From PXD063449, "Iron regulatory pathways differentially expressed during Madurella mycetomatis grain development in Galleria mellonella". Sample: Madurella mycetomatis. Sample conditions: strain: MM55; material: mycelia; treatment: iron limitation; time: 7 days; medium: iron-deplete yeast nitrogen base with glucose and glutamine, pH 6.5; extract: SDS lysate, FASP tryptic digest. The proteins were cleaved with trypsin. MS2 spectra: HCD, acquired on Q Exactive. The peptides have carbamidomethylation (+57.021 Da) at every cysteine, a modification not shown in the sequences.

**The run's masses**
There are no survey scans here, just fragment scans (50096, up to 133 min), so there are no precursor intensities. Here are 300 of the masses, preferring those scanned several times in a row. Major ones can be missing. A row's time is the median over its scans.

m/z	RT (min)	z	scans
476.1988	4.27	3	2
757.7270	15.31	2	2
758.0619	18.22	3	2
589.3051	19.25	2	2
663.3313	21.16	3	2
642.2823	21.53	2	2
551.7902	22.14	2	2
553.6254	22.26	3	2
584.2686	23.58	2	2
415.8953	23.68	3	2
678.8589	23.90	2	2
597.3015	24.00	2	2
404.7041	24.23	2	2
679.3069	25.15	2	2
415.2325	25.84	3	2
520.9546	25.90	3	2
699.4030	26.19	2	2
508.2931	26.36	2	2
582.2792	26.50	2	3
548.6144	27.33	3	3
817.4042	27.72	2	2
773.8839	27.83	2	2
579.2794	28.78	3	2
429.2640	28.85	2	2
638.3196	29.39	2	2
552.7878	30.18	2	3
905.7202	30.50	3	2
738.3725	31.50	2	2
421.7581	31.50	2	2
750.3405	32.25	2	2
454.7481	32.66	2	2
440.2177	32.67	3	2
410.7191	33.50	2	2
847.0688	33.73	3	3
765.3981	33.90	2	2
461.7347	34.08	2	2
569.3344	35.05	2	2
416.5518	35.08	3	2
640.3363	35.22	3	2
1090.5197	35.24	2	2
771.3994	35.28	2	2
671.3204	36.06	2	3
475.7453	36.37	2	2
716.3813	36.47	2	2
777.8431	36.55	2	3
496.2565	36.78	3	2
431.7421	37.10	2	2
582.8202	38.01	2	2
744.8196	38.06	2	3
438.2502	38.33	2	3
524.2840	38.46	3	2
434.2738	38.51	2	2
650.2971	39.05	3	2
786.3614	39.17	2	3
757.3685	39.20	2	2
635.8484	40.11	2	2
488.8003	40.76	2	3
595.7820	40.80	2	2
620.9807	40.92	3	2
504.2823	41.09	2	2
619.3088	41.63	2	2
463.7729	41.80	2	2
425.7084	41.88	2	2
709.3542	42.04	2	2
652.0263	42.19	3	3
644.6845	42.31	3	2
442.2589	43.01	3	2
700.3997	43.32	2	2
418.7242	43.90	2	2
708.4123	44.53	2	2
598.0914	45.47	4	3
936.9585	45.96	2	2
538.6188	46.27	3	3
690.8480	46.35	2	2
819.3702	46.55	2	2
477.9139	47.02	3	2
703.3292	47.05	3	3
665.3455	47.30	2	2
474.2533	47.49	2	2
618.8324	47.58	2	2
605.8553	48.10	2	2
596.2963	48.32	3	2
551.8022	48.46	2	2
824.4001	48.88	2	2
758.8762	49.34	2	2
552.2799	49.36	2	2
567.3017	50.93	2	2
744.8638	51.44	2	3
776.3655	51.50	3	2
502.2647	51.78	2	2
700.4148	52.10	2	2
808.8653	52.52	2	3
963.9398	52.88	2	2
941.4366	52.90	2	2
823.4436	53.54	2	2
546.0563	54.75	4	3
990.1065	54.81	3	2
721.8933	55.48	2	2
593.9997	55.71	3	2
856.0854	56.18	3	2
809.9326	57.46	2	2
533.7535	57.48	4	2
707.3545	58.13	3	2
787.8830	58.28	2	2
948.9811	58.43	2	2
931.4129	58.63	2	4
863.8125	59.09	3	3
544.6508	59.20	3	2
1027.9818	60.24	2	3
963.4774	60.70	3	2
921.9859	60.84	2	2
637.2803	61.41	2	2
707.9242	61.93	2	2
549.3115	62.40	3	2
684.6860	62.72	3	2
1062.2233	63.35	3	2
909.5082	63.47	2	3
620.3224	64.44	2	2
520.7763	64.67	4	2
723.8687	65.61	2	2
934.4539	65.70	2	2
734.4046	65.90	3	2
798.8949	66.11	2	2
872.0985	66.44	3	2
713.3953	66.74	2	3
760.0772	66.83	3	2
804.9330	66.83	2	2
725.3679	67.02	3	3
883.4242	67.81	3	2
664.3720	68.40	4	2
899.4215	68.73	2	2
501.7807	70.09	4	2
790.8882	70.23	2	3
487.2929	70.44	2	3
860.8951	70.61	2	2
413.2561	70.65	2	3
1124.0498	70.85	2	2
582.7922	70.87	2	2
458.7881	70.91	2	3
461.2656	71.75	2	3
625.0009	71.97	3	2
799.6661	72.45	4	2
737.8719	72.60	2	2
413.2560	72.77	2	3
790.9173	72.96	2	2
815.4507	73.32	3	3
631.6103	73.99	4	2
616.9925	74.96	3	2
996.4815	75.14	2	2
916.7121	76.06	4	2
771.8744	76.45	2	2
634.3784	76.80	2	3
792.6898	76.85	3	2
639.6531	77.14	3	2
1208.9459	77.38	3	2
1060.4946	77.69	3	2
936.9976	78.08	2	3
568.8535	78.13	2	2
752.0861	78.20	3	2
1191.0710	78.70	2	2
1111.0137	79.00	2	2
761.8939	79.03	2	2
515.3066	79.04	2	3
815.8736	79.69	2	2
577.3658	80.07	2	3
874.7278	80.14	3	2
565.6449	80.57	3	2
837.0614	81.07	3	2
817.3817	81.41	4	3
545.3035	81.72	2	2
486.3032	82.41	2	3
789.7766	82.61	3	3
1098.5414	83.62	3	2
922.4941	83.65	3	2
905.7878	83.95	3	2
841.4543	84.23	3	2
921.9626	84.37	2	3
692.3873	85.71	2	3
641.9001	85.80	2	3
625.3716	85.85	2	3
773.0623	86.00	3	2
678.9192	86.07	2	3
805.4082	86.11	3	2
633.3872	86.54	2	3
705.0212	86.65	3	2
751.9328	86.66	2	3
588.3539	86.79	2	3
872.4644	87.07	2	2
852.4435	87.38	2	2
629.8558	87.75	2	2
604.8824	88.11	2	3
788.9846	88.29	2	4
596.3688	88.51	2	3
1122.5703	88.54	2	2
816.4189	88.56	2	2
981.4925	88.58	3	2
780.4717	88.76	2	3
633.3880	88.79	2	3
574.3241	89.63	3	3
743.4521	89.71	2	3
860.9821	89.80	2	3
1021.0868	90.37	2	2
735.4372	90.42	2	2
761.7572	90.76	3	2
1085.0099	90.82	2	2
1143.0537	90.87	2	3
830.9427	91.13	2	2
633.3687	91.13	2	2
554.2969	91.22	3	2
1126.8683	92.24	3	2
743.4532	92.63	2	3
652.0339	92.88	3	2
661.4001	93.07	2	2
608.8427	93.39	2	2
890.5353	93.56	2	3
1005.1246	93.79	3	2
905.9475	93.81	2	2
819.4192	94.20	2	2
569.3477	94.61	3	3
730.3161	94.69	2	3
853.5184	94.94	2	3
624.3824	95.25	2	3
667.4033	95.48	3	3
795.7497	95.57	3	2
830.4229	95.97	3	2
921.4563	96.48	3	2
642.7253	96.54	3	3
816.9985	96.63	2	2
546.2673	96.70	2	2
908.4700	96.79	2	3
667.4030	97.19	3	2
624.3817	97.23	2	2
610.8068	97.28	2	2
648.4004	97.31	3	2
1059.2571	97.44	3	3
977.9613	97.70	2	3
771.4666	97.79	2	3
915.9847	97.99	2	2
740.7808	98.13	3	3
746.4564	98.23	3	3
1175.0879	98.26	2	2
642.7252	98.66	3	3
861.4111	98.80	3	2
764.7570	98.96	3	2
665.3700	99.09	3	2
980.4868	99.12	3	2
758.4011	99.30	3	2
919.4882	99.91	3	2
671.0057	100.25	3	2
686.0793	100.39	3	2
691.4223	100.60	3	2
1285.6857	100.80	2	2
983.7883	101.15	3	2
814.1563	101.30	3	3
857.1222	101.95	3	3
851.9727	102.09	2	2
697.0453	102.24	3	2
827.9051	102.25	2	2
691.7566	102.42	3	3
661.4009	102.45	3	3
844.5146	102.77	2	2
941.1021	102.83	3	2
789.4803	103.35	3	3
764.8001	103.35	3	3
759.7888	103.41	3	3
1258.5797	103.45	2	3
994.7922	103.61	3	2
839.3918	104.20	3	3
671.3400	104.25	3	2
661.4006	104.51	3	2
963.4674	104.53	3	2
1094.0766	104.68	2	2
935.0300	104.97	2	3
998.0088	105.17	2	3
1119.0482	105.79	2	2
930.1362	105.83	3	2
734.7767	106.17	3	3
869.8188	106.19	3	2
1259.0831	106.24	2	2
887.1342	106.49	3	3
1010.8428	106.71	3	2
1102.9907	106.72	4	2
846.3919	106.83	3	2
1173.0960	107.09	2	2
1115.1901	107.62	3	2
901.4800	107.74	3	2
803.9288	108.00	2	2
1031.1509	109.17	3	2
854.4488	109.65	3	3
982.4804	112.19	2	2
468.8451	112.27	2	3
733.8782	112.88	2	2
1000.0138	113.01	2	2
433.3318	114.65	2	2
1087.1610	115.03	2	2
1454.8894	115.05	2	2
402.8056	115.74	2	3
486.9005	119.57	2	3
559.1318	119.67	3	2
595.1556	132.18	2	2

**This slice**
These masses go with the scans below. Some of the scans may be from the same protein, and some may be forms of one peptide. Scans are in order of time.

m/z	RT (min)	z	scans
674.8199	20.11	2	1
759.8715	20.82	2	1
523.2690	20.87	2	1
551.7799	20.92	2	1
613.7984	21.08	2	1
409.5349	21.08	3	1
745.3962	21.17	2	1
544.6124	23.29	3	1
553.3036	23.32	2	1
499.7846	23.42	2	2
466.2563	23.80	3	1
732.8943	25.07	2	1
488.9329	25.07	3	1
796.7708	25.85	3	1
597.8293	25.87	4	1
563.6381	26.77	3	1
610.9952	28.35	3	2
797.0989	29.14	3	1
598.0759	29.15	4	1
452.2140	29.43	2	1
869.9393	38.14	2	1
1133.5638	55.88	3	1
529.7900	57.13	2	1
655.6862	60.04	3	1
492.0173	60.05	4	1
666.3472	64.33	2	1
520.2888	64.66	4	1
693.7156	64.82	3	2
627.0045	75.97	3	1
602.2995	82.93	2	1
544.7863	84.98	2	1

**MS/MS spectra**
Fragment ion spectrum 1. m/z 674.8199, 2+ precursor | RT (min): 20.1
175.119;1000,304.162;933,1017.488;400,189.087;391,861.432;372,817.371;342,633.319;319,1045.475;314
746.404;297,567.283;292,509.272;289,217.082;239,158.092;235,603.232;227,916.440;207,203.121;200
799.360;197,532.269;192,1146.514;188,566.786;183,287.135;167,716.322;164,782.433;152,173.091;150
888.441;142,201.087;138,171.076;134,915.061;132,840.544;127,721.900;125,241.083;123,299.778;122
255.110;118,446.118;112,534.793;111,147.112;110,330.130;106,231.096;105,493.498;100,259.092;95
Interpreted peaks: 175.119 = y1 +R, 304.162 = y2 +E, 532.269 = y4 +VE, 633.319 = y5 +T, 746.404 = y6 +L, 861.432 = y7 +D, 509.272 = y8²⁺ +R, 566.786 = y9²⁺ +D, 217.082 = b2 +SE, 603.232 = b5 +DRD, 716.322 = b6 +L, 817.371 = b7 +T, 916.440 = b8 +V, 1045.475 = b9 +E, 158.092 = y1-NH3, 287.135 = y2-NH3, 799.360 = b7-H2O, 189.087 = a2, 888.441 = a8, 1017.488 = a9, 231.096 = EE-CO internal, 241.083 = EE-H2O internal, 259.092 = EE internal
First choice: SEDRDLTVEER
Match confidence: 99%
From: DNA damage checkpoint protein rad24 (MMYC01_205052, A0A175W2D6)

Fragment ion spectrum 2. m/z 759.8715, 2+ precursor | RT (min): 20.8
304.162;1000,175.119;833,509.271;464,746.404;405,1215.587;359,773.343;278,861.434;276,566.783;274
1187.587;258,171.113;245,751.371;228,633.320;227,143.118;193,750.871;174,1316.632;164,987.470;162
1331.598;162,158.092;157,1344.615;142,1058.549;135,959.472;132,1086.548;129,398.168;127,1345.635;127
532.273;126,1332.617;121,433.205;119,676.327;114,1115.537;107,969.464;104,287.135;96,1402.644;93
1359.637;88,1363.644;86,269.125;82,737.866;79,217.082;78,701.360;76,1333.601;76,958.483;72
Against scan 1, the neutral mass is about 170.10 Da heavier. Shared peaks include that scan's y1, y2, y4, y5, y6, y7, y8²⁺ and y9²⁺. Shifted by that mass: that scan's b5 to 773.343 (b7 here), b7 to 987.470 (b9 here), b8 to 1086.548 (b10 here), b9 to 1215.587 (b11 here).
Interpreted peaks: 175.119 = y1 +R, 304.162 = y2 +E, 433.205 = y3 +E, 532.273 = y4 +V, 633.320 = y5 +T, 746.404 = y6 +L, 861.434 = y7 +D, 509.271 = y8²⁺ +R, 566.783 = y9²⁺ +D, 171.113 = b2 +VA, 773.343 = b7, 987.470 = b9 +LT, 1086.548 = b10 +V, 1215.587 = b11 +E, 158.092 = y1-NH3, 287.135 = y2-NH3, 1115.537 = y9-NH3, 1331.598 = y11-NH3, 1402.644 = y12-NH3, 969.464 = b9-H2O, 143.118 = a2, 1058.549 = a10, 1187.587 = a11, 750.871 = precursor-H2O²⁺, 217.082 = SE internal, 751.371 = precursor-H2O²⁺ M+1
First choice: VASEDRDLTVEER
Match confidence: 99%
From: DNA damage checkpoint protein rad24 (MMYC01_205052, A0A175W2D6)

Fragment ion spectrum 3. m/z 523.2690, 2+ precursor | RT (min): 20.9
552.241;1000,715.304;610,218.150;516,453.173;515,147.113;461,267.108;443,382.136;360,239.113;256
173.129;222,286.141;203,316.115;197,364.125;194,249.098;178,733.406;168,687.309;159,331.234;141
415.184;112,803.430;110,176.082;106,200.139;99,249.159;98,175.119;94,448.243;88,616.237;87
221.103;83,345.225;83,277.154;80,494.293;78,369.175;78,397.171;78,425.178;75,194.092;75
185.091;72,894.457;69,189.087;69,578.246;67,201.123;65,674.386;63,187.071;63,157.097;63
Interpreted peaks: 147.113 = y1 +K, 218.150 = y2 +A, 331.234 = y3 +L, 494.293 = y4 +Y, 267.108 = b2 +HE, 382.136 = b3 +D, 453.173 = b4 +A, 552.241 = b5 +V, 715.304 = b6 +Y, 200.139 = y2-H2O, 201.123 = y2-NH3, 249.098 = b2-H2O, 364.125 = b3-H2O, 239.113 = a2, 425.178 = a4, 687.309 = a6, 187.071 = DA internal, 249.159 = YL-CO internal, 277.154 = YL internal, 286.141 = DAV internal, 316.115 = EDA internal, 415.184 = EDAV internal
First choice: HEDAVYLAK
Match confidence: 99%
From: DNA damage checkpoint protein rad24 (MMYC01_205052, A0A175W2D6)

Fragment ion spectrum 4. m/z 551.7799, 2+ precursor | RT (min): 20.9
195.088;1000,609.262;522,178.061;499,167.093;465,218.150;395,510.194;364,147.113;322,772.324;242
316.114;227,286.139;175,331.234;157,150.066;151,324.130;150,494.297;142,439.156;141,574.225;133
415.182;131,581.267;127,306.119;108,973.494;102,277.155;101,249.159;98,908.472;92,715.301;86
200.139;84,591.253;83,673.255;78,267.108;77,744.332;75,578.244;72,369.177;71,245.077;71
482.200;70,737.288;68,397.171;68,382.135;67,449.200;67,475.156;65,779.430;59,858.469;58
Compared with scan 3, this peptide measures about 57.02 Da heavier. The peaks in common include scan 3's y1, y2, y3 and y4. Moved by the same mass: that scan's b2 to 324.130 (b3 here), b3 to 439.156 (b4 here), b4 to 510.194 (b5 here), b5 to 609.262 (b6 here), b6 to 772.324 (b7 here).
Interpreted peaks: 147.113 = y1 +K, 218.150 = y2 +A, 331.234 = y3 +L, 494.297 = y4 +Y, 779.430 = y7 +DAV, 908.472 = y8 +E, 195.088 = b2 +GH, 324.130 = b3 +E, 439.156 = b4 +D, 510.194 = b5 +A, 609.262 = b6 +V, 772.324 = b7 +Y, 200.139 = y2-H2O, 306.119 = b3-H2O, 591.253 = b6-H2O, 167.093 = a2, 482.200 = a5, 581.267 = a6, 744.332 = a7, 245.077 = ED internal, 249.159 = YL-CO internal, 267.108 = HE internal, 277.155 = YL internal, 286.139 = DAV internal, 316.114 = EDA internal, 382.135 = HED internal, 415.182 = EDAV internal, 449.200 = DAVY internal
First choice: GHEDAVYLAK
Match confidence: 99%
From: DNA damage checkpoint protein rad24 (MMYC01_205052, A0A175W2D6)

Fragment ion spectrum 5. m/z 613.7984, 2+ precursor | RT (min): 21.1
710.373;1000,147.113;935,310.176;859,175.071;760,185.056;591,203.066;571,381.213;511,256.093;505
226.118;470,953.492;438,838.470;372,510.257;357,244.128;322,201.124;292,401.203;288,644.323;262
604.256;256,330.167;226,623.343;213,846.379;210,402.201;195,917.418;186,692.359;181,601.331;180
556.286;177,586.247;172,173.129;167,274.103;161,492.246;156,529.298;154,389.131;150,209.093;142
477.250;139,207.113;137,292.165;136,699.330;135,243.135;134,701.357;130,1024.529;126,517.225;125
Interpreted peaks: 147.113 = y1 +K, 310.176 = y2 +Y, 381.213 = y3 +A, 510.257 = y4 +E, 623.343 = y5 +L, 710.373 = y6 +S, 838.470 = y7 +K, 953.492 = y8 +D, 477.250 = y8²⁺, 1024.529 = y9 +A, 556.286 = y10²⁺ +S, 203.066 = b2 +DS, 274.103 = b3 +A, 389.131 = b4 +D, 517.225 = b5 +K, 604.256 = b6 +S, 846.379 = b8 +LE, 917.418 = b9 +A, 292.165 = y2-H2O, 492.246 = y4-H2O, 692.359 = y6-H2O, 185.056 = b2-H2O, 256.093 = b3-H2O, 586.247 = b6-H2O, 699.330 = b7-H2O, 175.071 = a2, 173.129 = SL-CO internal, 201.124 = SL internal, 243.135 = LE internal, 244.128 = DK internal, 330.167 = SLE internal, 401.203 = SLEA internal, 402.201 = SADK internal
First choice: DSADKSLEAYK
Match confidence: 99%
From: DNA damage checkpoint protein rad24 (MMYC01_205052, A0A175W2D6)

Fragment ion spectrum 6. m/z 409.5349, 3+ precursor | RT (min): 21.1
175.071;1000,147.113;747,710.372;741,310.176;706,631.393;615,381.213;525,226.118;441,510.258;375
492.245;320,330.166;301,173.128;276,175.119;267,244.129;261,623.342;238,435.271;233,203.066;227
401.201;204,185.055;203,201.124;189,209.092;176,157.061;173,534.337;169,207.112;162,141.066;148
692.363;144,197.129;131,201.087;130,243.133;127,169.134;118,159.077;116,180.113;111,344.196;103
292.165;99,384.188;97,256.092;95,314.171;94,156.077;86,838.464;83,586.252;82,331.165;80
The same neutral mass as scan 5, in a different charge state and at about the same time. Recurring here: that scan's b2, y1, y2, y3, y4, y5, y6 and y7.
Interpreted peaks: 147.113 = y1 +K, 310.176 = y2 +Y, 381.213 = y3 +A, 510.258 = y4 +E, 623.342 = y5 +L, 710.372 = y6 +S, 838.464 = y7 +K, 203.066 = b2 +DS, 292.165 = y2-H2O, 492.245 = y4-H2O, 692.363 = y6-H2O, 185.055 = b2-H2O, 256.092 = b3-H2O, 586.252 = b6-H2O, 175.071 = a2, 141.066 = SA-H2O internal, 159.077 = SA internal, 173.128 = SL-CO internal, 201.087 = EA internal, 201.124 = SL internal, 243.133 = LE internal, 244.129 = DK internal, 314.171 = LEA internal, 330.166 = SLE internal, 401.201 = SLEA internal
First choice: DSADKSLEAYK
Match confidence: 99%
From: DNA damage checkpoint protein rad24 (MMYC01_205052, A0A175W2D6)

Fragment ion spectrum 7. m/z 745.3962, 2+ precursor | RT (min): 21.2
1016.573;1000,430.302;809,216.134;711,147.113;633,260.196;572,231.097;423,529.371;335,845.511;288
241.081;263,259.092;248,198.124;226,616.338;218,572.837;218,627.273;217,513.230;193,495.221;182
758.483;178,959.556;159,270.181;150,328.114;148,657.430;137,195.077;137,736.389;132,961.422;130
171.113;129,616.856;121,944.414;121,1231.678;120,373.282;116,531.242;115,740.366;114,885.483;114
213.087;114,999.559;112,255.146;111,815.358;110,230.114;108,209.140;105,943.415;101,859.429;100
Interpreted peaks: 147.113 = y1 +K, 260.196 = y2 +I, 373.282 = y3 +L, 430.302 = y4 +G, 529.371 = y5 +V, 657.430 = y6 +Q, 758.483 = y7 +T, 845.511 = y8 +S, 959.556 = y9 +N, 1016.573 = y10 +G, 572.837 = y11²⁺ +K, 259.092 = b2 +EE, 531.242 = b5 +SKG, 961.422 = b9, 999.559 = y10-NH3, 241.081 = b2-H2O, 328.114 = b3-H2O, 513.230 = b5-H2O, 627.273 = b6-H2O, 815.358 = b8-H2O, 943.415 = b9-H2O, 231.097 = a2, 736.389 = precursor-H2O²⁺, 171.113 = GL internal, 198.124 = SK-H2O internal, 216.134 = SK internal, 230.114 = TQ internal, 270.181 = VGL internal, 944.414 = b9-H2O M+1
First choice: EESKGNSTQVGLIK
Match confidence: 99%
From: DNA damage checkpoint protein rad24 (MMYC01_205052, A0A175W2D6)

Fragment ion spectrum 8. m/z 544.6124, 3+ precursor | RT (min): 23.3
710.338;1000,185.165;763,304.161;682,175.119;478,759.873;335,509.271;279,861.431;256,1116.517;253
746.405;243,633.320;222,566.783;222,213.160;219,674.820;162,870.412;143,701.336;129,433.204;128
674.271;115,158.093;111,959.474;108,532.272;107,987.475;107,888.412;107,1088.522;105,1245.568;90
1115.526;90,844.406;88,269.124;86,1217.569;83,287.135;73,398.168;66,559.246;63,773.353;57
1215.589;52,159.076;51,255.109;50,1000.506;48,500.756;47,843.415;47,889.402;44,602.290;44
Relative to scan 2, the neutral mass is about 113.09 Da heavier. The peaks in common include that scan's y2, y3, y4, y5, y6, y7, y8²⁺ and y9²⁺.
Interpreted peaks: 175.119 = y1 +R, 304.161 = y2 +E, 433.204 = y3 +E, 532.272 = y4 +V, 633.320 = y5 +T, 746.405 = y6 +L, 861.431 = y7 +D, 509.271 = y8²⁺ +R, 566.783 = y9²⁺ +D, 674.820 = y11²⁺ +SE, 710.338 = y12²⁺ +A, 759.873 = y13²⁺ +V, 213.160 = b2 +IV, 158.093 = y1-NH3, 287.135 = y2-NH3, 843.415 = y7-H2O, 844.406 = y7-NH3, 1000.506 = y8-NH3, 500.756 = y8-NH3²⁺, 1115.526 = y9-NH3, 701.336 = y12-H2O²⁺, 185.165 = a2, 159.076 = AS internal
First choice: IVASEDRDLTVEER
Match confidence: 99%
From: DNA damage checkpoint protein rad24 (MMYC01_205052, A0A175W2D6)

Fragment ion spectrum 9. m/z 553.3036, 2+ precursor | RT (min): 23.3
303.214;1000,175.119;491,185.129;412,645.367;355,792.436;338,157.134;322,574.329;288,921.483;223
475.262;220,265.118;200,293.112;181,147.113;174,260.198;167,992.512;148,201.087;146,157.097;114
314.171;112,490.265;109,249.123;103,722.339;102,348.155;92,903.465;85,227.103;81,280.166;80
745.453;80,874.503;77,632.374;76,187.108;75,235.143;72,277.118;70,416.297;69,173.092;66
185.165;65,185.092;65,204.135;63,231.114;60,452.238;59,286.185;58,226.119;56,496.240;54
Interpreted peaks: 175.119 = y1 +R, 303.214 = y2 +K, 475.262 = y4 +GD, 574.329 = y5 +V, 645.367 = y6 +A, 792.436 = y7 +F, 921.483 = y8 +E, 992.512 = y9 +A, 185.129 = b2 +LA, 314.171 = b3 +E, 286.185 = y2-NH3, 903.465 = y8-H2O, 452.238 = y8-H2O²⁺, 157.134 = a2, 157.097 = VG internal, 173.092 = AE-CO internal, 201.087 = AE internal, 249.123 = EF-CO internal, 277.118 = EF internal, 348.155 = AEF internal
First choice: LAEFAVGDKR
Match confidence: 99%
From: DNA damage checkpoint protein rad24 (MMYC01_205052, A0A175W2D6)

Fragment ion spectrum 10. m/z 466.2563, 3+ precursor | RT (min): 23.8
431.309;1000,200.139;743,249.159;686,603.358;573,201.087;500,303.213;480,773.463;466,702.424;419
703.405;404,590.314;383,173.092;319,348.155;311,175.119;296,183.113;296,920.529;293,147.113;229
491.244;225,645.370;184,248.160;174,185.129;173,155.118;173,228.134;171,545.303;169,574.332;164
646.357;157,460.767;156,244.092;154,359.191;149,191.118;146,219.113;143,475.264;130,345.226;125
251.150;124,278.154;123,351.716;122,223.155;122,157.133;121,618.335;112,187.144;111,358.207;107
Interpreted peaks: 147.113 = y1 +K, 303.213 = y2 +R, 431.309 = y3 +K, 603.358 = y5 +GD, 702.424 = y6 +V, 351.716 = y6²⁺, 773.463 = y7 +A, 920.529 = y8 +F, 460.767 = y8²⁺, 249.159 = a2, 157.133 = LA-CO internal, 173.092 = AE-CO internal, 185.129 = LA internal, 191.118 = FA-CO internal, 201.087 = AE internal, 219.113 = FA internal, 228.134 = AVG internal, 348.155 = AEF internal
First choice: YLAEFAVGDKRK
Match confidence: 99%
From: DNA damage checkpoint protein rad24 (MMYC01_205052, A0A175W2D6)

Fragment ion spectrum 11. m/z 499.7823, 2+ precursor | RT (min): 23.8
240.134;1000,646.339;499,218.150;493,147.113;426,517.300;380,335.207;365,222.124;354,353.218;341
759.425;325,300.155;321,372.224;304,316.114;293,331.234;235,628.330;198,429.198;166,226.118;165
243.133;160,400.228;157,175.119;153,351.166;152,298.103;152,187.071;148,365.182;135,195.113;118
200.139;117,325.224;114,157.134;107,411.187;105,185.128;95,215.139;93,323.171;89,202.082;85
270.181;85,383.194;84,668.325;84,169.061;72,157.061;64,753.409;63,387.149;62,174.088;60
Interpreted peaks: 147.113 = y1 +K, 218.150 = y2 +A, 331.234 = y3 +L, 517.300 = y5 +GE, 646.339 = y6 +E, 759.425 = y7 +I, 240.134 = b2 +(pyro)-QK, 353.218 = b3 +I, 668.325 = b6 +EGE, 200.139 = y2-H2O, 628.330 = y6-H2O, 222.124 = b2-H2O, 335.207 = b3-H2O, 325.224 = a3, 157.134 = LA-CO internal, 169.061 = EG-H2O internal, 185.128 = LA internal, 187.071 = EG internal, 215.139 = IE-CO internal, 243.133 = IE internal, 298.103 = EGE-H2O internal, 300.155 = IEG internal, 316.114 = EGE internal, 429.198 = IEGE internal
First choice: (pyro)-QKIEGELAK
Match confidence: 90%
From: DNA damage checkpoint protein rad24 (MMYC01_205052, A0A175W2D6)

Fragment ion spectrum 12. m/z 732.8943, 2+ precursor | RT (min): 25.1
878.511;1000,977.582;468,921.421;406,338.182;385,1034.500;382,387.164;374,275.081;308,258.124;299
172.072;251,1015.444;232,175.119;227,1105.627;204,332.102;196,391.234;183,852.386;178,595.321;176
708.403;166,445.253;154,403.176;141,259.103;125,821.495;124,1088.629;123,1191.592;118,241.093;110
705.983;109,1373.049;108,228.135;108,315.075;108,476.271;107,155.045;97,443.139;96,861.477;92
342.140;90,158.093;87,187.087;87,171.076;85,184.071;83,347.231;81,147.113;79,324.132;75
Interpreted peaks: 175.119 = y1 +R, 338.182 = y2 +Y, 595.321 = y4 +KE, 708.403 = y5 +I, 821.495 = y6 +L, 878.511 = y7 +G, 977.582 = y8 +V, 1105.627 = y9 +Q, 172.072 = b2 +GN, 259.103 = b3 +S, 158.093 = y1-NH3, 861.477 = y7-NH3, 155.045 = b2-NH3, 241.093 = b3-H2O, 342.140 = b4-H2O, 228.135 = QV internal
First choice: GNSTQVGLIKEYR
Match confidence: 99%
From: DNA damage checkpoint protein rad24 (MMYC01_205052, A0A175W2D6)

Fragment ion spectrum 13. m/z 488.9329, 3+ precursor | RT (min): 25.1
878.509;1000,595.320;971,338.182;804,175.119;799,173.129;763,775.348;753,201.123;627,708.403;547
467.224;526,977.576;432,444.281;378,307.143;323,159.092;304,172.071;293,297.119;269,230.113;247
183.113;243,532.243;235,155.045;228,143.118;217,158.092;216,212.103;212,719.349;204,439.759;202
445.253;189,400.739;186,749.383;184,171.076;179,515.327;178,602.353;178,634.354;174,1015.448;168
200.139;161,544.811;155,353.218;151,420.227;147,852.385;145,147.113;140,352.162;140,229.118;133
The same neutral mass as scan 12, in a different charge state and at about the same time. Recurring here: scan 12's b2, y1, y2, y4, y5, y7 and y8.
Interpreted peaks: 175.119 = y1 +R, 338.182 = y2 +Y, 467.224 = y3 +E, 595.320 = y4 +K, 708.403 = y5 +I, 878.509 = y7 +GL, 439.759 = y7²⁺, 977.576 = y8 +V, 172.071 = b2 +GN, 158.092 = y1-NH3, 544.811 = y9-NH3²⁺, 155.045 = b2-NH3, 212.103 = TQ-H2O internal, 230.113 = TQ internal
First choice: GNSTQVGLIKEYR
Match confidence: 99%
From: DNA damage checkpoint protein rad24 (MMYC01_205052, A0A175W2D6)

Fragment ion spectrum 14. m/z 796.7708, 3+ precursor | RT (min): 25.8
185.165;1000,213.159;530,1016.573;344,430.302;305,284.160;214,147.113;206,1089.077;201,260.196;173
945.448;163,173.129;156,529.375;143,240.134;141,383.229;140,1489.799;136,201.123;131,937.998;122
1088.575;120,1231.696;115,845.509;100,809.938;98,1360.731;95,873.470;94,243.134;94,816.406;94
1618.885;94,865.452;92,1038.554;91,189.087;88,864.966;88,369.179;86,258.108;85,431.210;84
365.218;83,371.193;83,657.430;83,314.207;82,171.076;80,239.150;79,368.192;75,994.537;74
Compared with scan 7, the neutral mass is about 898.51 Da heavier. The peaks in common include scan 7's y1, y2, y4, y5, y6, y8 and y10.
Interpreted peaks: 147.113 = y1 +K, 260.196 = y2 +I, 430.302 = y4 +GL, 529.375 = y5 +V, 657.430 = y6 +Q, 845.509 = y8 +ST, 1016.573 = y10 +GN, 1231.696 = y12 +SK, 1360.731 = y13 +E, 1489.799 = y14 +E, 873.470 = y16²⁺ +QK, 937.998 = y17²⁺ +E, 994.537 = y18²⁺ +I, 1088.575 = y20²⁺ +TS, 213.159 = b2 +IV, 314.207 = b3 +T, 864.966 = y16-NH3²⁺, 383.229 = b4-H2O, 185.165 = a2, 171.076 = TS-H2O internal, 173.129 = VT-CO internal, 189.087 = TS internal, 201.123 = VT internal, 243.134 = IE internal, 258.108 = EQ internal, 371.193 = IEQ internal, 431.210 = TSIE internal, 1089.077 = y20²⁺ M+1
First choice: IVTSIEQKEESKGNSTQVGLIK
Match confidence: 99%
From: DNA damage checkpoint protein rad24 (MMYC01_205052, A0A175W2D6)

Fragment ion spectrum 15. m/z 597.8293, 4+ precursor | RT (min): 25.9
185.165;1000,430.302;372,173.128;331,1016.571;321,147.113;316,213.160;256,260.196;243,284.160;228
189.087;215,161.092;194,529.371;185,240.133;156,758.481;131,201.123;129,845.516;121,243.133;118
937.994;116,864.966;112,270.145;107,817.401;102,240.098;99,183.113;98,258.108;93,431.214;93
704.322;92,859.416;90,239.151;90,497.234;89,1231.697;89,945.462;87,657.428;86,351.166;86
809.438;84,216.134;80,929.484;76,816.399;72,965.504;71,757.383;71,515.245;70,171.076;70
Same neutral mass as scan 14, at another charge and at about the same time. The peaks in common include that scan's y1, y2, y4, y5, y6, y10, y12 and y17²⁺.
Interpreted peaks: 147.113 = y1 +K, 260.196 = y2 +I, 430.302 = y4 +GL, 529.371 = y5 +V, 657.428 = y6 +Q, 758.481 = y7 +T, 1016.571 = y10 +GNS, 1231.697 = y12 +SK, 809.438 = y15²⁺ +KEE, 937.994 = y17²⁺ +EQ, 213.160 = b2 +IV, 864.966 = y16-NH3²⁺, 929.484 = y17-NH3²⁺, 185.165 = a2, 161.092 = TS-CO internal, 171.076 = TS-H2O internal, 173.128 = VT-CO internal, 183.113 = VT-H2O internal, 189.087 = TS internal, 201.123 = VT internal, 216.134 = SK internal, 240.098 = EQ-H2O internal, 243.133 = IE internal, 258.108 = EQ internal, 431.214 = TSIE internal, 515.245 = EQKE internal
First choice: IVTSIEQKEESKGNSTQVGLIK
Match confidence: 99%
From: DNA damage checkpoint protein rad24 (MMYC01_205052, A0A175W2D6)

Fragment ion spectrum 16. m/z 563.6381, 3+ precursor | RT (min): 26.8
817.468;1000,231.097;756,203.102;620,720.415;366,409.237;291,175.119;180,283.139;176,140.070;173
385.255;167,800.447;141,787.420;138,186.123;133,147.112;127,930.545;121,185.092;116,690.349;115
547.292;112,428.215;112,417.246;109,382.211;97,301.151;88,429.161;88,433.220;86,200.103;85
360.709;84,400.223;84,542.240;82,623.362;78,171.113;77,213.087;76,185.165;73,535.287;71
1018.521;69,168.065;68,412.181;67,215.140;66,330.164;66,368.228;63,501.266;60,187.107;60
Interpreted peaks: 175.119 = y1 +R, 385.255 = y3 +PI, 623.362 = y5 +TH, 720.415 = y6 +P, 360.709 = y6²⁺, 817.468 = y7 +P, 409.237 = y7²⁺, 930.545 = y8 +L, 231.097 = b2 +TE, 330.164 = b3 +V, 368.228 = y3-NH3, 800.447 = y7-NH3, 213.087 = b2-H2O, 203.102 = a2, 171.113 = VA internal, 200.103 = AQ internal, 283.139 = AQT-H2O internal, 301.151 = AQT internal, 428.215 = EVAQ internal, 433.220 = PPTH internal
First choice: TEVAQTELPPTHPIR
Match confidence: 99%
From: DNA damage checkpoint protein rad24 (MMYC01_205052, A0A175W2D6)

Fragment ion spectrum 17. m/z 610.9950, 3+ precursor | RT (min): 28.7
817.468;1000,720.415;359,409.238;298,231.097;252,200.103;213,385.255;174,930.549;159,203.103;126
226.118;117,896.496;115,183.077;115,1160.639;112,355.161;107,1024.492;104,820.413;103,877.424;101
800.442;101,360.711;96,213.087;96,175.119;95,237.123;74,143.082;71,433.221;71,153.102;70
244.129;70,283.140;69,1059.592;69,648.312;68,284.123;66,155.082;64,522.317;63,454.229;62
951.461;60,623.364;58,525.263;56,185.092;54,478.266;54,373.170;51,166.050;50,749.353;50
Compared with scan 16, the neutral mass is about 142.07 Da heavier. Shared peaks include that scan's y1, y3, y5, y6, y6²⁺, y7, y7²⁺ and y8. Shifted by that mass: that scan's b2 to 373.170 (b4 here).
Interpreted peaks: 175.119 = y1 +R, 385.255 = y3 +PI, 522.317 = y4 +H, 623.364 = y5 +T, 720.415 = y6 +P, 360.711 = y6²⁺, 817.468 = y7 +P, 409.238 = y7²⁺, 930.549 = y8 +L, 1059.592 = y9 +E, 1160.639 = y10 +T, 143.082 = b2 +AA, 244.129 = b3 +T, 373.170 = b4 +E, 800.442 = y7-NH3, 226.118 = b3-H2O, 355.161 = b4-H2O, 454.229 = b5-H2O, 525.263 = b6-H2O, 820.413 = b16-NH3²⁺, 200.103 = AQ internal, 203.103 = TE-CO internal, 213.087 = TE-H2O internal, 231.097 = TE internal, 433.221 = PPTH internal
First choice: AATEVAQTELPPTHPIR
Match confidence: 99%
From: DNA damage checkpoint protein rad24 (MMYC01_205052, A0A175W2D6)

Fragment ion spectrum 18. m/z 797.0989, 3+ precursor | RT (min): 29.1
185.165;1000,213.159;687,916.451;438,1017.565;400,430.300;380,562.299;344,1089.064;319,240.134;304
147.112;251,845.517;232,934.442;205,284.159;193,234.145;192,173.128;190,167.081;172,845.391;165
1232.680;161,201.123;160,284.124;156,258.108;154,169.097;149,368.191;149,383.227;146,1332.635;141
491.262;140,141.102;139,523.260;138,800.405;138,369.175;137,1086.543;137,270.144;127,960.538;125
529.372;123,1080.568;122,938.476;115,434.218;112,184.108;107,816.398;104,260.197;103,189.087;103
Against scan 14, the neutral mass is about 0.98 Da heavier. Shared peaks include scan 14's b2, y1, y2, y4, y5 and y8. Moved by the same mass, divided by the ion's charge: that scan's y10 to 1017.565, y12 to 1232.680, y17²⁺ to 938.476, y20²⁺ to 1089.064.
Interpreted peaks: 147.112 = y1 +K, 260.197 = y2 +I, 430.300 = y4 +GL, 529.372 = y5 +V, 845.517 = y8 +STQ, 960.538 = y9 +N(deam), 1017.565 = y10 +G, 1232.680 = y12 +SK, 938.476 = y17²⁺, 1089.064 = y20²⁺ +TSI, 213.159 = b2 +IV, 816.398 = b15²⁺, 1080.568 = y20-NH3²⁺, 383.227 = b4-H2O, 185.165 = a2, 173.128 = VT-CO internal, 189.087 = TS internal, 201.123 = VT internal, 258.108 = EQ internal
First choice: IVTSIEQKEESKGN(deam)STQVGLIK
Match confidence: 98%
From: DNA damage checkpoint protein rad24 (MMYC01_205052, A0A175W2D6)

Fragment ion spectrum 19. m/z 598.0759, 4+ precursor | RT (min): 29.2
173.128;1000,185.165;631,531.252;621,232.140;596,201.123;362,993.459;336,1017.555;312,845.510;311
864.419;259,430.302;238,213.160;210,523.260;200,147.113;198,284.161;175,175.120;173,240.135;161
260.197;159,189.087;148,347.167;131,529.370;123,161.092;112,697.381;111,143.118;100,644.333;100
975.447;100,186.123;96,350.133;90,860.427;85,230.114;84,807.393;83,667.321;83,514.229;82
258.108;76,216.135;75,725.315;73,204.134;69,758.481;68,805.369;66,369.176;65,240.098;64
Same neutral mass as scan 18, in a different charge state and at about the same time. Recurring here: that scan's b2, y1, y2, y4, y5, y8 and y10.
Interpreted peaks: 147.113 = y1 +K, 260.197 = y2 +I, 430.302 = y4 +GL, 529.370 = y5 +V, 758.481 = y7 +TQ, 845.510 = y8 +S, 1017.555 = y10 +GN(deam), 213.160 = b2 +IV, 185.165 = a2
First choice: IVTSIEQKEESKGN(deam)STQVGLIK
Match confidence: 85%
Lower-ranked matches: none of these [15%]
From: DNA damage checkpoint protein rad24 (MMYC01_205052, A0A175W2D6)

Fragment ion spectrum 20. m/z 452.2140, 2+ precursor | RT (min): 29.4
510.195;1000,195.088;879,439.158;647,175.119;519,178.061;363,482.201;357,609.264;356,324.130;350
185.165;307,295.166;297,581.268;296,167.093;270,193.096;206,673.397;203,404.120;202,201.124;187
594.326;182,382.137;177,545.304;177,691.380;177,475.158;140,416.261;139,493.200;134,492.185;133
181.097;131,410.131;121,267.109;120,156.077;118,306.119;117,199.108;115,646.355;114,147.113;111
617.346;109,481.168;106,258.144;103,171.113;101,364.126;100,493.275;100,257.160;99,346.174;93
Compared with scan 4, this peptide measures about 199.13 Da lighter. Recurring here: that scan's b2, b3, b4, b5 and b6. Shifted by that mass: scan 4's y4 to 295.166 (y2 here).
Interpreted peaks: 295.166 = y2 +YL, 195.088 = b2 +GH, 324.130 = b3 +E, 439.158 = b4 +D, 510.195 = b5 +A, 609.264 = b6 +V, 306.119 = b3-H2O, 492.185 = b5-H2O, 167.093 = a2, 482.201 = a5, 581.268 = a6, 171.113 = AV internal, 267.109 = HE internal, 364.126 = HED-H2O internal, 382.137 = HED internal
First choice: GHEDAVYL
Match confidence: 98%
From: DNA damage checkpoint protein rad24 (MMYC01_205052, A0A175W2D6)

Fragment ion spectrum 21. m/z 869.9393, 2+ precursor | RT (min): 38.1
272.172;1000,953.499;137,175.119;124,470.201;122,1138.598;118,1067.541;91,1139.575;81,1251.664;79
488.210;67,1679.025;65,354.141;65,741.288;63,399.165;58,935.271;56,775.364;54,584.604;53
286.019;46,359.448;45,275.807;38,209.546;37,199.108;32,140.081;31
Interpreted peaks: 175.119 = y1 +R, 272.172 = y2 +P, 953.499 = y9, 1067.541 = y10 +N, 1138.598 = y11 +A, 1251.664 = y12 +I, 488.210 = b7, 399.165 = b6-H2O, 470.201 = b7-H2O
First choice: SGGGSAAIANPLSPATDPR
Match confidence: 90%
From: Exocyst complex component SEC5 (MMYC01_204389, A0A175W8A8)

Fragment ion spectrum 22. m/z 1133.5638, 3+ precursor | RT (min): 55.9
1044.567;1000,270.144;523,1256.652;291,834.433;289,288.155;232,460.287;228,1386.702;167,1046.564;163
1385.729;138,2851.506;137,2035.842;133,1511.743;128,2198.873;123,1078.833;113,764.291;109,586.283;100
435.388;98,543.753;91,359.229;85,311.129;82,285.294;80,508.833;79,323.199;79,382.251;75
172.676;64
Interpreted peaks: 460.287 = y4, 834.433 = y8, 1044.567 = y10 +PL, 1256.652 = y12 +PD, 288.155 = b3 +SSI, 270.144 = b3-H2O
First choice: SSIVPGSENSGSGVGNLVQKDEPDPLGTTDSVVR isolated at M+1
Match confidence: 60%
Lower-ranked matches: none of these [40%]
From: Exocyst complex component SEC5 (MMYC01_204389, A0A175W8A8), if the peptide is right

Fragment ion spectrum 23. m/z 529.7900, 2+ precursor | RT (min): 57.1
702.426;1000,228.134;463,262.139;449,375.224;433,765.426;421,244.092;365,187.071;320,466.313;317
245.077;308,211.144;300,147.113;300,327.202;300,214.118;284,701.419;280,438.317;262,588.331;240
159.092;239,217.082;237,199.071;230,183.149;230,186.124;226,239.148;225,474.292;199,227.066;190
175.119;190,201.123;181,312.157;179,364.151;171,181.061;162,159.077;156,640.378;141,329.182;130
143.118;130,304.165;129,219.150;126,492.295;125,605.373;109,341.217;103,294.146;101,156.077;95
Interpreted peaks: 147.113 = y1 +K, 262.139 = y2 +D, 375.224 = y3 +L, 474.292 = y4 +V, 588.331 = y5 +N, 701.419 = y6 +L, 245.077 = b2 +ED, 227.066 = b2-H2O, 217.082 = a2, 327.202 = LNV internal, 341.217 = ILN internal
First choice: EDILNVLDK
Match confidence: 99%
From: DNA damage checkpoint protein rad24 (MMYC01_205052, A0A175W2D6)

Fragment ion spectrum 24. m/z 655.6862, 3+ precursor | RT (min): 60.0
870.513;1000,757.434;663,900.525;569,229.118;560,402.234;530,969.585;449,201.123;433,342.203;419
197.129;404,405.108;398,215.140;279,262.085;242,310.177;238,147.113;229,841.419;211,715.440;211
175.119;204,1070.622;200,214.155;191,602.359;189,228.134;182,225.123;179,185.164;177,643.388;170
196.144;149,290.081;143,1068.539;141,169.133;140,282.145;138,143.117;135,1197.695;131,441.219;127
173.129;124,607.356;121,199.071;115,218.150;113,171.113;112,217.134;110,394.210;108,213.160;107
Interpreted peaks: 147.113 = y1 +K, 218.150 = y2 +A, 402.234 = y4 +PS, 290.081 = b2 +CE, 405.108 = b3 +D, 201.123 = y2-NH3, 602.359 = y11-NH3²⁺, 262.085 = a2, 342.203 = DIL internal
First choice: CEDILNVLDKHLIPSAK
Match confidence: 60%
Lower-ranked matches: none of these [40%]
From: DNA damage checkpoint protein rad24 (MMYC01_205052, A0A175W2D6), if the peptide is right

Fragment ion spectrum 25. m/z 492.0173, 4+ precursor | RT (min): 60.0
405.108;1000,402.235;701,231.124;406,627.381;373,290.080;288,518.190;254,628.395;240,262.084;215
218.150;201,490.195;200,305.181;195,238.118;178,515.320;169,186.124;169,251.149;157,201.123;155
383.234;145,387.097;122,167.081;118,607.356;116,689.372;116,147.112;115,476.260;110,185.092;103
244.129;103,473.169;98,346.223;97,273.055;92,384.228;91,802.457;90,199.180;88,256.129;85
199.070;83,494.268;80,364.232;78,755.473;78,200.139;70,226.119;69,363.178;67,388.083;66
Interpreted peaks: 147.112 = y1 +K, 218.150 = y2 +A, 305.181 = y3 +S, 402.235 = y4 +P, 515.320 = y5 +I, 628.395 = y6 +L, 383.234 = y7²⁺ +H, 290.080 = b2 +CE, 405.108 = b3 +D, 518.190 = b4 +I, 200.139 = y2-H2O, 201.123 = y2-NH3, 384.228 = y4-H2O, 387.097 = b3-H2O, 262.084 = a2, 490.195 = a4, 167.081 = PS-H2O internal, 185.092 = PS internal, 238.118 = PSA-H2O internal, 244.129 = DK internal, 251.149 = HL internal, 256.129 = PSA internal, 364.232 = HLI internal, 494.268 = LDKH internal
First choice: CEDILNVLDKHLIPSAK
Match confidence: 99%
From: DNA damage checkpoint protein rad24 (MMYC01_205052, A0A175W2D6)

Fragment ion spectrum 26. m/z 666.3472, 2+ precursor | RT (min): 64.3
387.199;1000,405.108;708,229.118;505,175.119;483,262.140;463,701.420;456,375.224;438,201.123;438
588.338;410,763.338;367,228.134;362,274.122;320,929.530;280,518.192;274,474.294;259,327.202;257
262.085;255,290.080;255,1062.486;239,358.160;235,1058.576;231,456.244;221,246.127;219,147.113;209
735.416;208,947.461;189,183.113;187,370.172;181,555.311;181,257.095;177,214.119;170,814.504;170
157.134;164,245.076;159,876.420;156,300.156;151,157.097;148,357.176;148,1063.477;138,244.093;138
Against scan 23, this peptide measures about 273.11 Da heavier. Shared peaks include scan 23's y1, y2, y3, y4, y5 and y6. Moved by the same mass: scan 23's b2 to 518.192 (b4 here).
Interpreted peaks: 147.113 = y1 +K, 262.140 = y2 +D, 375.224 = y3 +L, 474.294 = y4 +V, 588.338 = y5 +N, 701.420 = y6 +L, 814.504 = y7 +I, 929.530 = y8 +D, 1058.576 = y9 +E, 274.122 = b2 +IC, 518.192 = b4 +ED, 246.127 = a2, 327.202 = LNV internal, 358.160 = EDI internal, 405.108 = CED internal, 456.244 = DILN internal
First choice: ICEDILNVLDK
Match confidence: 99%
From: DNA damage checkpoint protein rad24 (MMYC01_205052, A0A175W2D6)

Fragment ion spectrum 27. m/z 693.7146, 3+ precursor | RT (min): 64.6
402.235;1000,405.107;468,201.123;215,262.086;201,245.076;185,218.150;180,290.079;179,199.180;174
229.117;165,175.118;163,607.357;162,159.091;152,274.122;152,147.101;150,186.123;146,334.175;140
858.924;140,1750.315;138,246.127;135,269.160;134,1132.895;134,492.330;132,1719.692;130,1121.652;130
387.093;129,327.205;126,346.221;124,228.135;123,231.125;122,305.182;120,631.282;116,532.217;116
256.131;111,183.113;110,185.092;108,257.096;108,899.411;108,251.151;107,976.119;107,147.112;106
Interpreted peaks: 147.112 = y1 +K, 218.150 = y2 +A, 305.182 = y3 +S, 402.235 = y4 +P, 274.122 = b2 +IC, 201.123 = y2-NH3, 246.127 = a2, 256.131 = PSA internal, 327.205 = LNV internal, 405.107 = CED internal, 492.330 = KHLI internal
First choice: ICEDILNVLDKHLIPSAK isolated at M+1
Match confidence: 90%
From: DNA damage checkpoint protein rad24 (MMYC01_205052, A0A175W2D6)

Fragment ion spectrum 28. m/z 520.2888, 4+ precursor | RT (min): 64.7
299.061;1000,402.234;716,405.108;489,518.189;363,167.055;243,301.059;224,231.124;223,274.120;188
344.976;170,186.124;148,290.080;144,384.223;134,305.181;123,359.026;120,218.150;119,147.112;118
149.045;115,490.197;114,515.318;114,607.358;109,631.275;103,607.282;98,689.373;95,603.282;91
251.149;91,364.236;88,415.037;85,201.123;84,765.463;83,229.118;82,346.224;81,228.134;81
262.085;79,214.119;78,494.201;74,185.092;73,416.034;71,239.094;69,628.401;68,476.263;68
Against scan 25, the neutral mass is about 113.09 Da heavier. Recurring here: scan 25's y1, y2, y3, y4, y5 and y6. Shifted by that mass: scan 25's b3 to 518.189 (b4 here), b4 to 631.275 (b5 here).
Interpreted peaks: 147.112 = y1 +K, 218.150 = y2 +A, 305.181 = y3 +S, 402.234 = y4 +P, 515.318 = y5 +I, 628.401 = y6 +L, 765.463 = y7 +H, 274.120 = b2 +IC, 518.189 = b4 +ED, 631.275 = b5 +I, 201.123 = y2-NH3, 384.223 = y4-H2O, 490.197 = a4, 603.282 = a5, 364.236 = HLI internal, 405.108 = CED internal
First choice: ICEDILNVLDKHLIPSAK
Match confidence: 99%
From: DNA damage checkpoint protein rad24 (MMYC01_205052, A0A175W2D6)

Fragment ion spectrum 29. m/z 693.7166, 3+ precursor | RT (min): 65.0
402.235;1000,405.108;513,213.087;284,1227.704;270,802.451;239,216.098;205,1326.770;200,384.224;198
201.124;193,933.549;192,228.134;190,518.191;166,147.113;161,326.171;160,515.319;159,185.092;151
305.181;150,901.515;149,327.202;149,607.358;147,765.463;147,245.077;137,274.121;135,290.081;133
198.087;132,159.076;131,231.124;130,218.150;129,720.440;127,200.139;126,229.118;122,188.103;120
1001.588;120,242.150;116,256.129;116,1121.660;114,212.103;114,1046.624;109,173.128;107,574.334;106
Interpreted peaks: 147.113 = y1 +K, 218.150 = y2 +A, 305.181 = y3 +S, 402.235 = y4 +P, 515.319 = y5 +I, 765.463 = y7 +HL, 1121.660 = y10 +LDK, 274.121 = b2 +IC, 518.191 = b4 +ED, 200.139 = y2-H2O, 201.124 = y2-NH3, 384.224 = y4-H2O, 256.129 = PSA internal, 327.202 = LNV internal, 405.108 = CED internal
First choice: ICEDILNVLDKHLIPSAK isolated at M+1
Match confidence: 99%
From: DNA damage checkpoint protein rad24 (MMYC01_205052, A0A175W2D6)

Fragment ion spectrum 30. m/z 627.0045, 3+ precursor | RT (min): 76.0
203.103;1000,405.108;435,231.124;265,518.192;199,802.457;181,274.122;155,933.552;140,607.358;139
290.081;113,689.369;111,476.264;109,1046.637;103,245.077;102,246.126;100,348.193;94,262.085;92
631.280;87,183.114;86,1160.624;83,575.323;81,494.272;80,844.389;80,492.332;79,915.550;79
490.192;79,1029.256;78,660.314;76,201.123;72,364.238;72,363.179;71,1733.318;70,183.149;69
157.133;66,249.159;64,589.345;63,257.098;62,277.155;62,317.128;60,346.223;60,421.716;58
Relative to scan 28, this peptide measures about 199.13 Da lighter. Shared peaks include scan 28's b2, b4 and b5. Shifted by that mass: that scan's y4 to 203.103 (y2 here).
Interpreted peaks: 203.103 = y2 +PS, 274.122 = b2 +IC, 518.192 = b4 +ED, 631.280 = b5 +I, 246.126 = a2, 405.108 = CED internal, 492.332 = KHLI internal, 494.272 = LDKH internal
First choice: ICEDILNVLDKHLIPS
Match confidence: 85%
Lower-ranked matches: none of these [15%]
From: DNA damage checkpoint protein rad24 (MMYC01_205052, A0A175W2D6)

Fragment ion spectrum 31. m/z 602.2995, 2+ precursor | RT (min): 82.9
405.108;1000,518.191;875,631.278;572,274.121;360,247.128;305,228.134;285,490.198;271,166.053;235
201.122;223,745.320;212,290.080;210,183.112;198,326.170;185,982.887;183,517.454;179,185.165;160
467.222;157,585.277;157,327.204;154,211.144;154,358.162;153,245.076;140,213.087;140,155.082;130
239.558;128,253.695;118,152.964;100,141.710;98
Compared with scan 26, the neutral mass is about 128.10 Da lighter. Recurring here: scan 26's b2 and b4. Shifted by that mass: scan 26's y3 to 247.128 (y2 here).
Interpreted peaks: 247.128 = y2 +LD, 274.121 = b2 +IC, 518.191 = b4 +ED, 631.278 = b5 +I, 490.198 = a4, 327.204 = LNV internal, 358.162 = EDI internal, 405.108 = CED internal
First choice: ICEDILNVLD
Match confidence: 80%
Lower-ranked matches: none of these [20%]
From: DNA damage checkpoint protein rad24 (MMYC01_205052, A0A175W2D6), if the peptide is right

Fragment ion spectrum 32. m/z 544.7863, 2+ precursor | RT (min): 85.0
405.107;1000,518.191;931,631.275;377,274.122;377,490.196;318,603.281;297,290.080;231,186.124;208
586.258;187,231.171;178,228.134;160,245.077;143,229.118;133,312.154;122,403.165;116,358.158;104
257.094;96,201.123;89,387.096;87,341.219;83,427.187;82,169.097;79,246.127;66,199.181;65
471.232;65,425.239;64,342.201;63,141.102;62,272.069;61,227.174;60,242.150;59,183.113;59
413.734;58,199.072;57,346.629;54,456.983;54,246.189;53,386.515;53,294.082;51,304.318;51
Relative to scan 26, the neutral mass is about 243.12 Da lighter. Shared peaks include scan 26's b2 and b4. Shifted by that mass: scan 26's y4 to 231.171 (y2 here).
Interpreted peaks: 231.171 = y2 +VL, 274.122 = b2 +IC, 403.165 = b3 +E, 518.191 = b4 +D, 631.275 = b5 +I, 246.127 = a2, 490.196 = a4, 603.281 = a5, 341.219 = ILN internal, 342.201 = DIL internal, 358.158 = EDI internal, 387.096 = CED-H2O internal, 405.107 = CED internal
First choice: ICEDILNVL
Match confidence: 98%
From: DNA damage checkpoint protein rad24 (MMYC01_205052, A0A175W2D6)

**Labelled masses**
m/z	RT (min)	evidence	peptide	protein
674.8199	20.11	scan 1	SEDRDLTVEER	DNA damage checkpoint protein rad24 (A0A175W2D6)
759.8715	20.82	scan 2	VASEDRDLTVEER	DNA damage checkpoint protein rad24 (A0A175W2D6)
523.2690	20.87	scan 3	HEDAVYLAK	DNA damage checkpoint protein rad24 (A0A175W2D6)
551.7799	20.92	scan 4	GHEDAVYLAK	DNA damage checkpoint protein rad24 (A0A175W2D6)
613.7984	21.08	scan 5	DSADKSLEAYK	DNA damage checkpoint protein rad24 (A0A175W2D6)
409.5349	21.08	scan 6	DSADKSLEAYK	DNA damage checkpoint protein rad24 (A0A175W2D6)
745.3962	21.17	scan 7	EESKGNSTQVGLIK	DNA damage checkpoint protein rad24 (A0A175W2D6)
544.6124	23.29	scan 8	IVASEDRDLTVEER	DNA damage checkpoint protein rad24 (A0A175W2D6)
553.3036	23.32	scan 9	LAEFAVGDKR	DNA damage checkpoint protein rad24 (A0A175W2D6)
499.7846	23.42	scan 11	(pyro)-QKIEGELAK	DNA damage checkpoint protein rad24 (A0A175W2D6)
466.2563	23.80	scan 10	YLAEFAVGDKRK	DNA damage checkpoint protein rad24 (A0A175W2D6)
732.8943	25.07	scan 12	GNSTQVGLIKEYR	DNA damage checkpoint protein rad24 (A0A175W2D6)
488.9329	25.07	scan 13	GNSTQVGLIKEYR	DNA damage checkpoint protein rad24 (A0A175W2D6)
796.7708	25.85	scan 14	IVTSIEQKEESKGNSTQVGLIK	DNA damage checkpoint protein rad24 (A0A175W2D6)
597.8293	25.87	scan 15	IVTSIEQKEESKGNSTQVGLIK	DNA damage checkpoint protein rad24 (A0A175W2D6)
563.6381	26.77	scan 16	TEVAQTELPPTHPIR	DNA damage checkpoint protein rad24 (A0A175W2D6)
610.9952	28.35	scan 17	AATEVAQTELPPTHPIR	DNA damage checkpoint protein rad24 (A0A175W2D6)
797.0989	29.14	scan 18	IVTSIEQKEESKGN(deam)STQVGLIK	DNA damage checkpoint protein rad24 (A0A175W2D6)
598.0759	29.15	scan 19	IVTSIEQKEESKGN(deam)STQVGLIK	DNA damage checkpoint protein rad24 (A0A175W2D6)
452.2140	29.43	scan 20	GHEDAVYL	DNA damage checkpoint protein rad24 (A0A175W2D6)
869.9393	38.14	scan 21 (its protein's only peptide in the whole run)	SGGGSAAIANPLSPATDPR	Exocyst complex component SEC5 (A0A175W8A8) (rests on one peptide)
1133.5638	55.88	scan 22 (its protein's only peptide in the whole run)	SSIVPGSENSGSGVGNLVQKDEPDPLGTTDSVVR isolated at M+1 (uncertain)	Exocyst complex component SEC5 (A0A175W8A8), if the peptide is right (rests on one peptide)
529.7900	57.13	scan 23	EDILNVLDK	DNA damage checkpoint protein rad24 (A0A175W2D6)
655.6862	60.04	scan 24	CEDILNVLDKHLIPSAK (uncertain)	DNA damage checkpoint protein rad24 (A0A175W2D6), if the peptide is right
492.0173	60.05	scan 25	CEDILNVLDKHLIPSAK	DNA damage checkpoint protein rad24 (A0A175W2D6)
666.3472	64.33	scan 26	ICEDILNVLDK	DNA damage checkpoint protein rad24 (A0A175W2D6)
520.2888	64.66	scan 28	ICEDILNVLDKHLIPSAK	DNA damage checkpoint protein rad24 (A0A175W2D6)
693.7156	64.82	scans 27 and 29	ICEDILNVLDKHLIPSAK isolated at M+1	DNA damage checkpoint protein rad24 (A0A175W2D6)
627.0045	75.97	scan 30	ICEDILNVLDKHLIPS	DNA damage checkpoint protein rad24 (A0A175W2D6)
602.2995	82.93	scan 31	ICEDILNVLD (uncertain)	DNA damage checkpoint protein rad24 (A0A175W2D6), if the peptide is right
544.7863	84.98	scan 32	ICEDILNVL	DNA damage checkpoint protein rad24 (A0A175W2D6)

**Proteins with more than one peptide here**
- Scans 1, 2, 3, 4, 5, 6, 7, 8, 9, 10, 11, 12, 13, 14, 15, 16, 17, 18, 19, 20, 23, 25, 26, 27, 28, 29, 30 and 32: 21 peptides of DNA damage checkpoint protein rad24 (MMYC01_205052, A0A175W2D6). These scans cover residues 2-11, 37-50, 70-121 and 139-178 of its 273 residues. Scans 24 and 31 may belong here too.